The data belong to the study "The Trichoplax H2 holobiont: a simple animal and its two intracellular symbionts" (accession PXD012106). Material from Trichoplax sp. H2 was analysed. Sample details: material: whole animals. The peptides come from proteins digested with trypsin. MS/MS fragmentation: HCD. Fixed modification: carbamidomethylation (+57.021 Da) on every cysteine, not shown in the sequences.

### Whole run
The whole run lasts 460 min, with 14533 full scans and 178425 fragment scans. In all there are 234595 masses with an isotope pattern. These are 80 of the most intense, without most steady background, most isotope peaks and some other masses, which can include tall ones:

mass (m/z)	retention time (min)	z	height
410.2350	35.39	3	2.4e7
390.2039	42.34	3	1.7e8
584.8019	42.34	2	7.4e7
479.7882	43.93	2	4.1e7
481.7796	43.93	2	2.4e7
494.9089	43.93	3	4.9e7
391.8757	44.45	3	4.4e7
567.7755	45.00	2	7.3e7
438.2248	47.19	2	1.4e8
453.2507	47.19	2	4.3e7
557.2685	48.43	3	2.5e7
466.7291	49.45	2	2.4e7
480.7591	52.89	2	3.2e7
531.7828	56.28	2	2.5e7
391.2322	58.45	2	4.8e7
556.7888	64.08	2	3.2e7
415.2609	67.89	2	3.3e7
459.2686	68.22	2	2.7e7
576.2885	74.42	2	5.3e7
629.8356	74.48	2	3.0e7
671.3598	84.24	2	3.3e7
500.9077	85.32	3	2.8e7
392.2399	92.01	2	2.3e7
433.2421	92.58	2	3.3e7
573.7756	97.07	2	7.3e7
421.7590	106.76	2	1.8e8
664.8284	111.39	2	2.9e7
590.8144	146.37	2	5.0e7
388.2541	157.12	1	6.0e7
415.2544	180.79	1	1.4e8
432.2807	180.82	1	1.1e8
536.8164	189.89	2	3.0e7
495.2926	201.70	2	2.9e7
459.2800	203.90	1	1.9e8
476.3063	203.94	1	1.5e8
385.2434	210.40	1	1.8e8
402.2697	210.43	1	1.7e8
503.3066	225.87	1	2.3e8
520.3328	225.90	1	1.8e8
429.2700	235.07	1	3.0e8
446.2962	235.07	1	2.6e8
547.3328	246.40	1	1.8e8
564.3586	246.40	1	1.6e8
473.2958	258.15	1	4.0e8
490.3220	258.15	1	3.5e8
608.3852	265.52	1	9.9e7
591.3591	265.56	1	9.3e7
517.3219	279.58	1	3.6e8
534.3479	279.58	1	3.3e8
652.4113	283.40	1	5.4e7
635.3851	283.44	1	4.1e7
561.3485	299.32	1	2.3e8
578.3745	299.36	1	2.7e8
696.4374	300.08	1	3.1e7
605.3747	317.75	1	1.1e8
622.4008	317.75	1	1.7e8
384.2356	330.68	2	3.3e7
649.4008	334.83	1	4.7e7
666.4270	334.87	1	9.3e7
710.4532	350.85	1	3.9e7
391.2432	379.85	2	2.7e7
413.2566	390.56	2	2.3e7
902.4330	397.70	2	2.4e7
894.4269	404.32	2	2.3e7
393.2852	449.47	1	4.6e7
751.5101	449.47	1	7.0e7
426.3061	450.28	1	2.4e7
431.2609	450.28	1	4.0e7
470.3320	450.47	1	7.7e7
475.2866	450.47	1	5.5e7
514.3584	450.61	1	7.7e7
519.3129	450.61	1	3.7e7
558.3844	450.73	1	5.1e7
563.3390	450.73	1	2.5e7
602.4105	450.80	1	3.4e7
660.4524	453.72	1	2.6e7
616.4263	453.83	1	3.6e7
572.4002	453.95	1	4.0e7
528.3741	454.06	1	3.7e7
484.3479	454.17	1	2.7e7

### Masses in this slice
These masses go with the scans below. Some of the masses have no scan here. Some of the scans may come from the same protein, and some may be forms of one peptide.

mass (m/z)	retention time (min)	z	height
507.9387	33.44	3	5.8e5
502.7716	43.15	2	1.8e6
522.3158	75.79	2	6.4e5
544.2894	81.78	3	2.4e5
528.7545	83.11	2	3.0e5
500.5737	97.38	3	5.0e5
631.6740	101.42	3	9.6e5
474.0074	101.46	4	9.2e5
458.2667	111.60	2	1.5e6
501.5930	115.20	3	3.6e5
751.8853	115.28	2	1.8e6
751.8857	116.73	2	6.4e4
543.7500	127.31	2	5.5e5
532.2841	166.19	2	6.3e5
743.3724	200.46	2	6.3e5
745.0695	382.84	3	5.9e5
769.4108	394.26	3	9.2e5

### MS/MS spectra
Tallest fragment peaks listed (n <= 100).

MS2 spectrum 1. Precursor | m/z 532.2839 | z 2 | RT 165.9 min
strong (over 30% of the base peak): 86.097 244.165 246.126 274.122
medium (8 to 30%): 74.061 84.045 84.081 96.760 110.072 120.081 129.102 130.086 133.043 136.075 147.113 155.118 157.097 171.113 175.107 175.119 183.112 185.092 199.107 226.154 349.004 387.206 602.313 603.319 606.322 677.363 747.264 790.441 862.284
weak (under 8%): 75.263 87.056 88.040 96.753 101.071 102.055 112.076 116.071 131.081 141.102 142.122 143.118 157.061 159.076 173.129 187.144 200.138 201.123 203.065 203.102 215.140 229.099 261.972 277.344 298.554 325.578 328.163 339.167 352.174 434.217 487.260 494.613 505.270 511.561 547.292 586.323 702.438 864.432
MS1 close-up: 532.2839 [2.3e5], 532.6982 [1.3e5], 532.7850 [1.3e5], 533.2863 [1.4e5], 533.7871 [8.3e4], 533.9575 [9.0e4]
Proposed peptide: CLIATGGFPK - very strong, 99%
What each peak is: 74.061: imm(T) | 84.081: imm(K-NH3) | 86.097: imm(L/I) | 120.081: imm(F) | 129.102: y(1)-H2O | 130.086: y(1)-NH3 | 131.081: int TG-CO | 133.043: a(1) | 147.113: y(1) | 159.076: int TG | 226.154: y(2)-H2O | 244.165: y(2) | 246.126: a(2) | 274.122: b(2) | 387.206: b(3) | 505.270: y(5) | 606.322: y(6) | 677.363: y(7) | 790.441: y(8)

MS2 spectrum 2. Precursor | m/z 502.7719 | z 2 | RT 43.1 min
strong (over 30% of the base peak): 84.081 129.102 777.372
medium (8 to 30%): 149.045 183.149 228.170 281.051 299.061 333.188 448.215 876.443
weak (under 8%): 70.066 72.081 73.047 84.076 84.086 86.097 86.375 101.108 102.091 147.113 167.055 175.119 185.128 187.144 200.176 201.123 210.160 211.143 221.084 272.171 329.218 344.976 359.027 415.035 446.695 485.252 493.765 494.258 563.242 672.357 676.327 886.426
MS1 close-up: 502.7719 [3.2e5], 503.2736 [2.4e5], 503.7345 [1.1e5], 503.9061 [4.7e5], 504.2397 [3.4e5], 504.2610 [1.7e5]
Proposed peptide: KVTLDDGTR - very strong, 99%
What each peak is: 72.081: imm(V) | 84.081: imm(K-NH3) | 86.097: imm(L/I) | 101.108: a(1) | 175.119: y(1) | 200.176: a(2) | 210.160: b(2)-H2O | 211.143: b(2)-NH3 | 228.170: b(2) | 329.218: b(3) | 333.188: y(3) | 448.215: y(4) | 493.765: prec-H2O++ | 494.258: prec-NH3++ | 563.242: y(5) | 672.357: b(6) | 676.327: y(6) | 777.372: y(7) | 876.443: y(8)

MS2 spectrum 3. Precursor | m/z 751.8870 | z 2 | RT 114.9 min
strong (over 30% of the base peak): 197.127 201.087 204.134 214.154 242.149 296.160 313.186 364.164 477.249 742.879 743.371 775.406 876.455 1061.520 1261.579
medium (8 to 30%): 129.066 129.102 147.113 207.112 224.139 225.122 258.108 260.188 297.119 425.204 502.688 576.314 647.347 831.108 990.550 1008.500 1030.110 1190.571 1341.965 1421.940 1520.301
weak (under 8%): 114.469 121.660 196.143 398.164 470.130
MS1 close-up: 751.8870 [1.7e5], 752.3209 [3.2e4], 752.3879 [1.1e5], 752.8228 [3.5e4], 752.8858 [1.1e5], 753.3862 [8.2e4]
Proposed peptide: QLAEGQTGAAVICGK - very strong, 99%
What each peak is: 129.066: int GA | 129.102: y(1)-H2O | 147.113: y(1) | 201.087: int AE | 204.134: y(2) | 214.154: a(2) | 224.139: b(2)-H2O | 225.122: b(2)-NH3 | 242.149: b(2) | 258.108: int AEG | 296.160: b(3)-NH3 | 313.186: b(3) | 364.164: y(3) | 425.204: b(4)-NH3 | 477.249: y(4) | 576.314: y(5) | 647.347: y(6) | 742.879: prec-H2O++ | 743.371: prec-NH3++ | 775.406: y(8) | 876.455: y(9) | 1008.500: b(11)-H2O | 1061.520: y(11) | 1190.571: y(12)

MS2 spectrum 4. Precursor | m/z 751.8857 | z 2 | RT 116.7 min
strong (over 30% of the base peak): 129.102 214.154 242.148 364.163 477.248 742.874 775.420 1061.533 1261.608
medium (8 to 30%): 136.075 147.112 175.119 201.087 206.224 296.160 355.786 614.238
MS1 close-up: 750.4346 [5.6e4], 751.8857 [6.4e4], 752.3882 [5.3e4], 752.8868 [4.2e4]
Same precursor as scan 3, but 2 min later. Shared peaks include scan 3's b(2), y(1), y(3), y(4), y(8) and y(11).
Proposed peptide: QLAEGQTGAAVICGK - strong, 90%
What each peak is: 129.102: y(1)-H2O | 147.112: y(1) | 201.087: int AE | 214.154: a(2) | 242.148: b(2) | 296.160: b(3)-NH3 | 364.163: y(3) | 477.248: y(4) | 742.874: prec-H2O++ | 775.420: y(8) | 1061.533: y(11) | 1261.608: y(13)

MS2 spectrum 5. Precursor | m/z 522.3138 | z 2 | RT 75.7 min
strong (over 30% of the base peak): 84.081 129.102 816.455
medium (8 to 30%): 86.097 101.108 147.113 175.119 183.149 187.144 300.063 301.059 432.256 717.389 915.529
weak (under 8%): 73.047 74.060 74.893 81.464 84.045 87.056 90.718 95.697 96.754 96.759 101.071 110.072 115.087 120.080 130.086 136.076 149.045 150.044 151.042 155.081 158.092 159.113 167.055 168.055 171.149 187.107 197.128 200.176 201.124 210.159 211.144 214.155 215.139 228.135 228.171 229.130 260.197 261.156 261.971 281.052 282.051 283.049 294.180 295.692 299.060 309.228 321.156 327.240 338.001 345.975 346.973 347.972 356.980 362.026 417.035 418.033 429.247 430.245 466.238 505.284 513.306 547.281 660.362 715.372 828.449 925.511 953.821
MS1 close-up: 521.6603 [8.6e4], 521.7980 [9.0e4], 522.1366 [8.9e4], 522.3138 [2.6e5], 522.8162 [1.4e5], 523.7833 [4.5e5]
Proposed peptide: KVVGIDSVAR - very strong, 99%
What each peak is: 84.081: imm(K-NH3) | 86.097: imm(L/I) | 101.108: a(1) | 158.092: y(1)-NH3 | 175.119: y(1) | 200.176: a(2) | 210.159: b(2)-H2O | 211.144: b(2)-NH3 | 228.171: b(2) | 229.130: y(2)-NH3 | 309.228: b(3)-H2O | 327.240: b(3) | 432.256: y(4) | 513.306: prec-H2O++ | 547.281: y(5) | 660.362: y(6) | 717.389: y(7) | 816.455: y(8) | 915.529: y(9)

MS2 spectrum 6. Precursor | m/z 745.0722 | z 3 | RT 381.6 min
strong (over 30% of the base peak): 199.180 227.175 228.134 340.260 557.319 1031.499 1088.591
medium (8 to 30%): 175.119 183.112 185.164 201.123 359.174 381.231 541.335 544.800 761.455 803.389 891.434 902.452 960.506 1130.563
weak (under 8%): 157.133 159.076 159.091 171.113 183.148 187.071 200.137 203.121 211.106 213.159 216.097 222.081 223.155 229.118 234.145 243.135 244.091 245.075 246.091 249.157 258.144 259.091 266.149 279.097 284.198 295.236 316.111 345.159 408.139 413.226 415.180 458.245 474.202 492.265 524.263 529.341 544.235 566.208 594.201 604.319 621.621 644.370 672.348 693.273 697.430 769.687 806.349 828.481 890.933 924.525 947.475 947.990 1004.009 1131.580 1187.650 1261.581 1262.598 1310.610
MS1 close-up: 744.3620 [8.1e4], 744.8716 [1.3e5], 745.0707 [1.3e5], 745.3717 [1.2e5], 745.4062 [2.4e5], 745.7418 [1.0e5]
Proposed peptide: ILLIGEEDYVPYMRPPLSK - very strong, 99%
What each peak is: 159.076: int GE-CO | 171.113: int IG | 183.112: int LS-H2O | 187.071: int GE | 199.180: a(2) | 201.123: int LS | 227.175: b(2) | 234.145: y(2) | 245.075: int ED | 259.091: int EE | 279.097: int DY | 284.198: int LIG | 340.260: b(3) | 408.139: int EDY | 541.335: y(5) | 544.800: y(9)++ | 697.430: y(6) | 828.481: y(7) | 890.933: y(15)++ | 947.475: y(16)++ | 1004.009: y(17)++ | 1088.591: y(9) | 1187.650: y(10)
Probably co-isolated: INMVEVMDPWVR, 2+, precursor 744.87. Ions: 175.119: y(1) | 228.134: b(2) | 359.174: b(3) | 458.245: b(4) | 557.319: y(4) | 672.348: y(5) | 803.389: y(6) | 902.452: y(7) | 1031.499: y(8) | 1130.563: y(9)

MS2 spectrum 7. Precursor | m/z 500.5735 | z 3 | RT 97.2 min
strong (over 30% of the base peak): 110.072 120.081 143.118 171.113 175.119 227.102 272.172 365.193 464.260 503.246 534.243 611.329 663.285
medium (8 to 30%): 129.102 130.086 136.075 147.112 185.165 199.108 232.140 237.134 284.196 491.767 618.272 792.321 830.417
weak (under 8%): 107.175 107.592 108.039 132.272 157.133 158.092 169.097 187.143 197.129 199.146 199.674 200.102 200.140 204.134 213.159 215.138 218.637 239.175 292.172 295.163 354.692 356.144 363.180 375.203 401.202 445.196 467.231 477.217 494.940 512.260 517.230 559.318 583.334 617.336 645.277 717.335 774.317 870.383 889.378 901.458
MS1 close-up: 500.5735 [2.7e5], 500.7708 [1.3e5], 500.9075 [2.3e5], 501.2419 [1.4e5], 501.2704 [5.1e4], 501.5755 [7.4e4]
Proposed peptide: VHQVFPEEGNMGR - very strong, 99%
What each peak is: 110.072: imm(H) | 120.081: imm(F) | 158.092: y(1)-NH3 | 175.119: y(1) | 199.108: int PE-CO | 227.102: int PE | 232.140: y(2) | 237.134: b(2) | 354.692: b(6)++ | 356.144: int PEE | 363.180: y(3) | 365.193: b(3) | 375.203: int QVF | 445.196: y(8)++ | 464.260: b(4) | 477.217: y(4) | 503.246: b(9)-H2O++ | 512.260: int HQVF | 534.243: y(5) | 583.334: a(5) | 611.329: b(5) | 645.277: y(6)-H2O | 663.285: y(6) | 774.317: y(7)-H2O | 792.321: y(7) | 889.378: y(8)

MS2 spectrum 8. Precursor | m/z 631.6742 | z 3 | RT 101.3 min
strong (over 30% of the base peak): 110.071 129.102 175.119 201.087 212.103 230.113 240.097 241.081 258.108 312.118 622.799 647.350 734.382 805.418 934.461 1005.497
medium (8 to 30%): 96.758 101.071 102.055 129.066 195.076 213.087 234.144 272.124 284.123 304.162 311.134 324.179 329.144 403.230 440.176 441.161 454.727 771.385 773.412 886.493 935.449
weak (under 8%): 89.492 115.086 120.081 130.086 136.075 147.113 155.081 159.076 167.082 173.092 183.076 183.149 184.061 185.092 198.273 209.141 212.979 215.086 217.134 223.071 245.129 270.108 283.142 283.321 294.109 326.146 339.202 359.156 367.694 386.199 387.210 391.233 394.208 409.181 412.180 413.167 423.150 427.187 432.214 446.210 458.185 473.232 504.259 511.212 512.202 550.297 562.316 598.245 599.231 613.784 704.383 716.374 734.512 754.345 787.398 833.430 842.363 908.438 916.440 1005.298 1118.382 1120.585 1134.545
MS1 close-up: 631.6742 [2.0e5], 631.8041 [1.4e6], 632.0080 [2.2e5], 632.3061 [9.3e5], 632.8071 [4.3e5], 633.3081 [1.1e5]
Proposed peptide: KVEEEGVHVIPNNTISK - strong, 90%
What each peak is: 102.055: imm(E) | 110.071: imm(H) | 129.102: y(1)-H2O | 130.086: y(1)-NH3 | 147.113: y(1) | 234.144: y(2) | 339.202: b(3)-H2O | 386.199: b(7)++ | 387.210: y(7)++ | 446.210: b(8)-NH3++ | 454.727: b(8)++ | 504.259: b(9)++ | 562.316: y(5) | 704.383: y(13)++ | 771.385: b(7) | 773.412: y(7) | 833.430: y(15)++ | 886.493: y(8) | 908.438: b(8) | 1120.585: b(10)
Probably co-isolated: QEAEASPFVER, 2+, precursor 631.80. Ions: 175.119: y(1) | 258.108: b(2) | 304.162: y(2) | 329.144: b(3) | 403.230: y(3) | 458.185: b(4) | 550.297: y(4) | 647.350: y(5) | 734.382: y(6) | 805.418: y(7) | 934.461: y(8) | 1005.497: y(9) | 1134.545: y(10)

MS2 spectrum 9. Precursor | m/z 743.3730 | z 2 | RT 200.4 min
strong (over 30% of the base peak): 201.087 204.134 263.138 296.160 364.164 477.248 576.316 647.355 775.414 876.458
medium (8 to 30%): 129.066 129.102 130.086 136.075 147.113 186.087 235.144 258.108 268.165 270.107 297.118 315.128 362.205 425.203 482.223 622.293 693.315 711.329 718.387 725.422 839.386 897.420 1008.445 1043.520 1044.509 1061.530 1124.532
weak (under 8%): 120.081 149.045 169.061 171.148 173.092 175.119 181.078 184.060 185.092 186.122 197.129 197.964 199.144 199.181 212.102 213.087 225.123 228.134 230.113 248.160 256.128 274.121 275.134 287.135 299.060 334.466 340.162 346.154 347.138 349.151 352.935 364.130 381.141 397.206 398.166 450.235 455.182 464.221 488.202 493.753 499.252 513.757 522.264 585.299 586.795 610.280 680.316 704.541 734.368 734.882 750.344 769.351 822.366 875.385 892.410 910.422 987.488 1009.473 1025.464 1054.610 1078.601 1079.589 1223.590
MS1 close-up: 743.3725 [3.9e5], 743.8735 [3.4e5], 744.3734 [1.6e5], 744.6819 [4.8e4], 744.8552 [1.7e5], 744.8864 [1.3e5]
Relative to scan 4, the neutral mass is about 17.03 Da lighter. Recurring here: that scan's y(1), y(3), y(4), y(8) and y(11). Moved by the same mass: that scan's b(2) to 225.123.
Proposed peptide: (pyro)-QLAEGQTGAAVICGK - very strong, 99%
What each peak is: 129.066: int GA | 129.102: y(1)-H2O | 130.086: y(1)-NH3 | 147.113: y(1) | 173.092: int AE-CO | 186.087: int GQ | 186.122: y(2)-H2O | 197.129: a(2) | 201.087: int AE | 204.134: y(2) | 212.102: int QT-H2O | 225.123: b(2) | 230.113: int QT | 258.108: int AEG | 268.165: a(3) | 274.121: int IC | 287.135: int GQT | 296.160: b(3) | 297.118: int EGQ-H2O | 315.128: int EGQ | 346.154: y(3)-H2O | 347.138: y(3)-NH3 | 364.164: y(3) | 397.206: a(4) | 425.203: b(4) | 477.248: y(4) | 482.223: b(5) | 493.753: y(10)-H2O++ | 522.264: y(11)-H2O++ | 576.316: y(5) | 610.280: b(6) | 647.355: y(6) | 693.315: b(7)-H2O | 711.329: b(7) | 718.387: y(7) | 734.368: prec-H2O++ | 750.344: b(8)-H2O | 775.414: y(8) | 822.366: b(9)-NH3 | 839.386: b(9) | 876.458: y(9) | 892.410: b(10)-H2O | 910.422: b(10) | 987.488: y(10)-NH3 | 1043.520: y(11)-H2O | 1044.509: y(11)-NH3 | 1061.530: y(11)

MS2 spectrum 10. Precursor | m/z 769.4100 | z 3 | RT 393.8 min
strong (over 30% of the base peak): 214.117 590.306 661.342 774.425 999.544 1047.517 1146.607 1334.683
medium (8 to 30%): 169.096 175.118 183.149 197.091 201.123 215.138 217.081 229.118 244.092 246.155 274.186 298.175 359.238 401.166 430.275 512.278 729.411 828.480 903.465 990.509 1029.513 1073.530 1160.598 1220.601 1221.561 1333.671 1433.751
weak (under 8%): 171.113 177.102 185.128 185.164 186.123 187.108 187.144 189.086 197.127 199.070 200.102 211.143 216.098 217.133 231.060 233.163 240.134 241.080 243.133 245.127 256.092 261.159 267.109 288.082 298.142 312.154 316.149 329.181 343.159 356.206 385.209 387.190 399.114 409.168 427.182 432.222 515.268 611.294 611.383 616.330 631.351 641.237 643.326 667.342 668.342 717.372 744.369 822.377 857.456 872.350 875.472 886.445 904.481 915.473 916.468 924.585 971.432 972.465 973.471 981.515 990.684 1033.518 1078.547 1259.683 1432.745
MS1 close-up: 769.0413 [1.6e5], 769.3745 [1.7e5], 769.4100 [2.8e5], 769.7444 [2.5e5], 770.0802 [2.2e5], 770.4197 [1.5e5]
Proposed peptide: KAESVTIVGGGFLGSELACALAR - very strong, 99%
What each peak is: 169.096: int SV-H2O | 171.113: int LG | 175.118: y(1) | 185.128: int LA | 187.108: int SV | 187.144: int TI-CO | 189.086: int ES-CO | 197.127: int TI-H2O | 199.070: int ES-H2O | 201.123: int VT | 215.138: int TI | 217.081: int ES | 233.163: int FL-CO | 243.133: int EL | 246.155: y(2) | 261.159: int FL | 312.154: b(3)-NH3 | 316.149: int ESV | 329.181: b(3) | 356.206: b(7)-H2O++ | 359.238: y(3) | 430.275: y(4) | 590.306: y(5) | 616.330: b(6) | 661.342: y(6) | 729.411: b(7) | 774.425: y(7) | 828.480: b(8) | 886.445: y(8)-NH3 | 903.465: y(8) | 973.471: y(9)-NH3 | 990.509: y(9) | 999.544: b(11) | 1029.513: y(10)-H2O | 1047.517: y(10) | 1146.607: b(12) | 1160.598: y(11) | 1259.683: b(13)
Probably co-isolated: VNEEDDGLVLFTDLTMHEVK, 3+, precursor 768.71. Ions: 214.117: b(2) | 343.159: b(3) | 512.278: y(4) | 744.369: y(6) | 857.456: y(7) | 971.432: b(9) | 1073.530: y(9) | 1220.601: y(10) | 1333.671: y(11) | 1432.745: y(12)

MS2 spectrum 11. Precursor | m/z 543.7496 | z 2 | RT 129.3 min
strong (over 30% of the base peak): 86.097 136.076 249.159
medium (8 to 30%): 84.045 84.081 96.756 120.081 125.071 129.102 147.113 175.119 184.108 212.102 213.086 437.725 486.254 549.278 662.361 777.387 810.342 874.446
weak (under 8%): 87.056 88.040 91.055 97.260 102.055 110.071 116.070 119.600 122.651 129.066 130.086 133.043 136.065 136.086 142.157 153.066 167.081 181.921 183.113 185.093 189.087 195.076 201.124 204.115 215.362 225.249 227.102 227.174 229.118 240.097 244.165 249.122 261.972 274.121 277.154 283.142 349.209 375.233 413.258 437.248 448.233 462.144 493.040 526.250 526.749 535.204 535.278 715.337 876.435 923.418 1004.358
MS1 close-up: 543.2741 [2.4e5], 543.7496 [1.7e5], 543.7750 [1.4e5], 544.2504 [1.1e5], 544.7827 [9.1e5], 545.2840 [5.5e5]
Proposed peptide: YLCDWTTK - strong, 95%
What each peak is: 84.081: imm(K-NH3) | 86.097: imm(L/I) | 88.040: imm(D) | 129.102: y(1)-H2O | 130.086: y(1)-NH3 | 133.043: imm(C(cam)) | 136.076: imm(Y) | 147.113: y(1) | 249.159: a(2) | 274.121: int LC | 277.154: b(2) | 349.209: y(3) | 462.144: int CDW | 535.278: y(4) | 810.342: y(6) | 923.418: y(7)
Probably co-isolated: NPPDITCLR, 2+, precursor 543.28. Ions: 175.119: y(1) | 212.102: b(2) | 448.233: y(3) | 549.278: y(4) | 662.361: y(5) | 777.387: y(6) | 874.446: y(7)

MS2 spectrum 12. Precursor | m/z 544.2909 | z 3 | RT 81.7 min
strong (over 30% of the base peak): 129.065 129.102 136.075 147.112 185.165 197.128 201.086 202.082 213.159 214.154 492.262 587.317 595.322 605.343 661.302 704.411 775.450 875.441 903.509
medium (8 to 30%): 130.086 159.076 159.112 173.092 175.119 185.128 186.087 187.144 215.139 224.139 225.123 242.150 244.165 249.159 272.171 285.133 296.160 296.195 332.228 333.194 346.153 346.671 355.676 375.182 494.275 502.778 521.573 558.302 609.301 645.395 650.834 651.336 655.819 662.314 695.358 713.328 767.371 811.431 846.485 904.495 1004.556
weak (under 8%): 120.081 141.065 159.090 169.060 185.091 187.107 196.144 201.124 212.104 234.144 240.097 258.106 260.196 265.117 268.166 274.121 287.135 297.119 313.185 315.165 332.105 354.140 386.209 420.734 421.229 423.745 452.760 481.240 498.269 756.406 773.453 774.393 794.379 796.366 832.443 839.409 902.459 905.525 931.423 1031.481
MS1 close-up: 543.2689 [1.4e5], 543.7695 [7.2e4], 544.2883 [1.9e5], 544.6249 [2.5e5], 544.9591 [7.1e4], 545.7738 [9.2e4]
Relative to scan 3, the neutral mass is about 128.09 Da heavier. The peaks in common include that scan's b(2), b(3) and y(1). Shifted by that mass: that scan's y(2) to 332.228 (y(3) here), y(3) to 492.262 (y(4) here), y(4) to 605.343 (y(5) here), y(5) to 704.411 (y(6) here), y(6) to 775.450 (y(7) here).
Proposed peptide: QLAEGQTGAAVICGKK - very strong, 99%
What each peak is: 129.102: y(1)-H2O | 130.086: y(1)-NH3 | 147.112: y(1) | 214.154: a(2) | 224.139: b(2)-H2O | 225.123: b(2)-NH3 | 240.097: int AEG-H2O | 242.150: b(2) | 258.106: int AEG | 287.135: int GQT | 296.160: b(3)-NH3 | 313.185: b(3) | 332.228: y(3) | 346.153: int CGK | 423.745: y(8)++ | 481.240: b(5)-H2O | 492.262: y(4) | 494.275: y(10)-NH3++ | 502.778: y(10)++ | 558.302: y(11)-NH3++ | 595.322: y(12)++ | 605.343: y(5) | 609.301: b(6)-H2O | 650.834: y(13)-H2O++ | 651.336: y(13)-NH3++ | 695.358: y(14)++ | 704.411: y(6) | 767.371: b(8)-H2O | 775.450: y(7) | 846.485: y(8) | 903.509: y(9) | 1004.556: y(10)

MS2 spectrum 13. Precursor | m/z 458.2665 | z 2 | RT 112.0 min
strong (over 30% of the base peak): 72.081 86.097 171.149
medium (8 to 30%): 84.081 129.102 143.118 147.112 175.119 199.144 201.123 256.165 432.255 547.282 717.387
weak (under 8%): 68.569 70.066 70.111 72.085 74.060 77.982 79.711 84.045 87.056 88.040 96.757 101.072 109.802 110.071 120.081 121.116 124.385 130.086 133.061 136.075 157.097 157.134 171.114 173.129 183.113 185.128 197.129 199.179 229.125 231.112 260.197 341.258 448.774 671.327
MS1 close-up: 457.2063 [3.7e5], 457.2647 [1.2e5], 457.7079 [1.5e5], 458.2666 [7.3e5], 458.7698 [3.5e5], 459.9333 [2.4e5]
Relative to scan 5, this peptide measures about 128.09 Da lighter. The peaks in common include scan 5's y(1), y(4), y(5) and y(7). Moved by the same mass: scan 5's b(3) to 199.144 (b(2) here).
Proposed peptide: VVGIDSVAR - very strong, 98%
What each peak is: 72.081: imm(V) | 86.097: imm(L/I) | 88.040: imm(D) | 129.102: int VG-CO | 143.118: int GI-CO | 157.097: int VG | 171.114: int GI | 171.149: a(2) | 175.119: y(1) | 199.144: b(2) | 256.165: b(3) | 432.255: y(4) | 547.282: y(5) | 717.387: y(7)

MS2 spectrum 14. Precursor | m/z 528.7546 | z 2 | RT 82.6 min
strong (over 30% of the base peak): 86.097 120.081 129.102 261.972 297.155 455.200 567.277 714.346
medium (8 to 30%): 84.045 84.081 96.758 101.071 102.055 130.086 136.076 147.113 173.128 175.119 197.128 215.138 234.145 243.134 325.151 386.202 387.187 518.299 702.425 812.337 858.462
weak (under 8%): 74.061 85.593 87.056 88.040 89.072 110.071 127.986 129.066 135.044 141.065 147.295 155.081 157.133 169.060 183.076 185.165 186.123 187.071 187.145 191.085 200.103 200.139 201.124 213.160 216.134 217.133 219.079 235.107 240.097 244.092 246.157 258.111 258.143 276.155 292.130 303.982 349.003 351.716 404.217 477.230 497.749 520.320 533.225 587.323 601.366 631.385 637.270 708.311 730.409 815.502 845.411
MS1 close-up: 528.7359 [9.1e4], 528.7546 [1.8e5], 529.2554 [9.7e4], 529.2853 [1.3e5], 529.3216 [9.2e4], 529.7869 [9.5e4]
Proposed peptide: EGGVFYQEK - very strong, 98%
What each peak is: 84.045: imm(E-H2O) | 84.081: imm(K-NH3) | 101.071: imm(Q) | 102.055: a(1) | 120.081: imm(F) | 129.102: y(1)-H2O | 130.086: y(1)-NH3 | 136.076: imm(Y) | 147.113: y(1) | 169.060: b(2)-H2O | 187.071: b(2) | 244.092: b(3) | 258.143: y(2)-H2O | 276.155: y(2) | 325.151: b(4)-H2O | 386.202: y(3)-H2O | 387.187: y(3)-NH3 | 404.217: y(3) | 567.277: y(4) | 714.346: y(5)

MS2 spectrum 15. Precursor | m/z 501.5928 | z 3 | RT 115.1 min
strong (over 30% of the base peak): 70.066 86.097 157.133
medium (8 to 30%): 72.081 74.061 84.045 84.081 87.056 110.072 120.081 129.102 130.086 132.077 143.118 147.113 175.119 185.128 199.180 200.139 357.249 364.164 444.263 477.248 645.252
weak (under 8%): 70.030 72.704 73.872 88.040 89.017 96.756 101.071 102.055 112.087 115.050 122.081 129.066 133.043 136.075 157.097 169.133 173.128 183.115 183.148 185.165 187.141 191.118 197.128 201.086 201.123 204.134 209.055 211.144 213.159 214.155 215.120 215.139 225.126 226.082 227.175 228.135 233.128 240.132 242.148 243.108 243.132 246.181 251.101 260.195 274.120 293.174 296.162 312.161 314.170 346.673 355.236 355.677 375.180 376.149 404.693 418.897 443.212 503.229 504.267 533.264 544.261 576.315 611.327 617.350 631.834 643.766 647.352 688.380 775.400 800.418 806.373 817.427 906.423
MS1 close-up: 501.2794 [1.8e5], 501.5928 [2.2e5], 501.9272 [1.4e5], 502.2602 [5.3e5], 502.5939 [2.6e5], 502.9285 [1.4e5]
Same neutral mass as scan 4, in a different charge state, but 2 min earlier. The peaks in common include that scan's b(2), y(1), y(3) and y(4).
Proposed peptide: QLAEGQTGAAVICGK - very strong, 99%
What each peak is: 72.081: imm(V) | 74.061: y(1)++ | 84.045: imm(E-H2O) | 84.081: imm(K-NH3) | 86.097: imm(L/I) | 101.071: a(1) | 102.055: imm(E) | 129.102: y(1)-H2O | 130.086: y(1)-NH3 | 133.043: imm(C(cam)) | 147.113: y(1) | 204.134: y(2) | 214.155: a(2) | 225.126: b(2)-NH3 | 242.148: b(2) | 296.162: b(3)-NH3 | 314.170: int LAE | 364.164: y(3) | 477.248: y(4) | 576.315: y(5) | 647.352: y(6)

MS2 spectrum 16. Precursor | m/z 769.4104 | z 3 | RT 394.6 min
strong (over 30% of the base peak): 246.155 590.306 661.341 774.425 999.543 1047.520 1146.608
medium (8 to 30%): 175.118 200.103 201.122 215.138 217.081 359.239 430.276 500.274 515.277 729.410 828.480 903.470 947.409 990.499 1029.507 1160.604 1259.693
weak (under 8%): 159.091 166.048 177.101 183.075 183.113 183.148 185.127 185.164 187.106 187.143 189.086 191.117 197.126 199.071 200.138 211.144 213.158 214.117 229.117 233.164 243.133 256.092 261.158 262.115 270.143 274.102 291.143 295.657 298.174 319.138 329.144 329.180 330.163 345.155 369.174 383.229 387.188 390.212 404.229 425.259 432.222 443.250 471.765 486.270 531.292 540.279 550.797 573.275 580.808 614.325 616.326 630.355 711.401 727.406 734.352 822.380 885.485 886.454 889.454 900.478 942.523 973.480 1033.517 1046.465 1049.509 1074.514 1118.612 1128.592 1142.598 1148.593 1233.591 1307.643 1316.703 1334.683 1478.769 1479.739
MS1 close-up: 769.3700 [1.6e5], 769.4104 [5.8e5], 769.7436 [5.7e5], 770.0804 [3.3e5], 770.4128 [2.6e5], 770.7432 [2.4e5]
The same precursor as scan 10. Shared peaks include scan 10's y(4), y(5), y(6), y(7), y(8), y(9), y(10) and y(11).
Proposed peptide: KAESVTIVGGGFLGSELACALAR - very strong, 99%
What each peak is: 175.118: y(1) | 183.113: b(2)-NH3 | 185.127: int LA | 185.164: int IV-CO | 187.106: int SV | 187.143: int TI-CO | 189.086: int ES-CO | 197.126: int TI-H2O | 199.071: int ES-H2O | 200.138: b(2) | 201.122: int VT | 213.158: int IV | 214.117: int VGG | 215.138: int TI | 217.081: int ES | 233.164: int FL-CO | 243.133: int EL | 246.155: y(2) | 256.092: int GSE-H2O | 261.158: int FL | 262.115: int GGF | 274.102: int GSE | 295.657: y(5)++ | 319.138: int GGGF | 329.180: b(3) | 330.163: int SEL | 345.155: int LAC | 359.239: y(3) | 387.188: int AESV | 430.276: y(4) | 443.250: b(9)++ | 471.765: b(10)++ | 500.274: b(11)++ | 515.277: b(5) | 573.275: y(5)-NH3 | 580.808: y(11)++ | 590.306: y(5) | 616.326: b(6) | 630.355: b(13)++ | 661.341: y(6) | 711.401: b(7)-H2O | 729.410: b(7) | 774.425: y(7) | 828.480: b(8) | 903.470: y(8) | 942.523: b(10) | 973.480: y(9)-NH3 | 990.499: y(9) | 999.543: b(11) | 1029.507: y(10)-H2O | 1047.520: y(10) | 1118.612: a(12) | 1128.592: b(12)-H2O | 1142.598: y(11)-H2O | 1146.608: b(12) | 1160.604: y(11) | 1259.693: b(13) | 1316.703: b(14)

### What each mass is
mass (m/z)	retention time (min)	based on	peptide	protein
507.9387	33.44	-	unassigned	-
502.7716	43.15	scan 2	KVTLDDGTR	Uncharacterized protein (B3SD55)
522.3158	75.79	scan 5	KVVGIDSVAR	Uncharacterized protein (B3SD55)
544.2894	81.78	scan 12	QLAEGQTGAAVICGKK	Uncharacterized protein (B3SD55)
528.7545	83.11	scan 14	EGGVFYQEK	Uncharacterized protein (B3SD55)
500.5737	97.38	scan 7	VHQVFPEEGNMGR	Uncharacterized protein (B3SD55)
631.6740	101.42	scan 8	KVEEEGVHVIPNNTISK	Uncharacterized protein (B3SD55)
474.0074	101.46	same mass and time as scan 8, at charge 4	KVEEEGVHVIPNNTISK	Uncharacterized protein (B3SD55)
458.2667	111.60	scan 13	VVGIDSVAR	Uncharacterized protein (B3SD55)
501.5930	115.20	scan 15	QLAEGQTGAAVICGK	Uncharacterized protein (B3SD55)
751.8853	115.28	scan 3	QLAEGQTGAAVICGK	Uncharacterized protein (B3SD55)
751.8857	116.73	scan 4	QLAEGQTGAAVICGK	Uncharacterized protein (B3SD55)
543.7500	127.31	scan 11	YLCDWTTK	Uncharacterized protein (B3SD55)
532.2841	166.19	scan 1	CLIATGGFPK	Uncharacterized protein (B3SD55)
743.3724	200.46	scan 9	(pyro)-QLAEGQTGAAVICGK	Uncharacterized protein (B3SD55)
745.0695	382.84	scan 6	ILLIGEEDYVPYMRPPLSK	Uncharacterized protein (B3SD55)
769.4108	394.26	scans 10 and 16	KAESVTIVGGGFLGSELACALAR	Uncharacterized protein (B3SD55)

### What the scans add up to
- Scans 1, 2, 3, 4, 5, 6, 7, 8, 9, 10, 11, 12, 13, 14, 15 and 16: 12 peptides of Uncharacterized protein (TRIADDRAFT_33763, B3SD55, Trichoplax adhaerens). These scans cover residues 54-72, 95-103, 111-144, 150-159, 193-215, 224-236 and 241-265 of its 509 residues.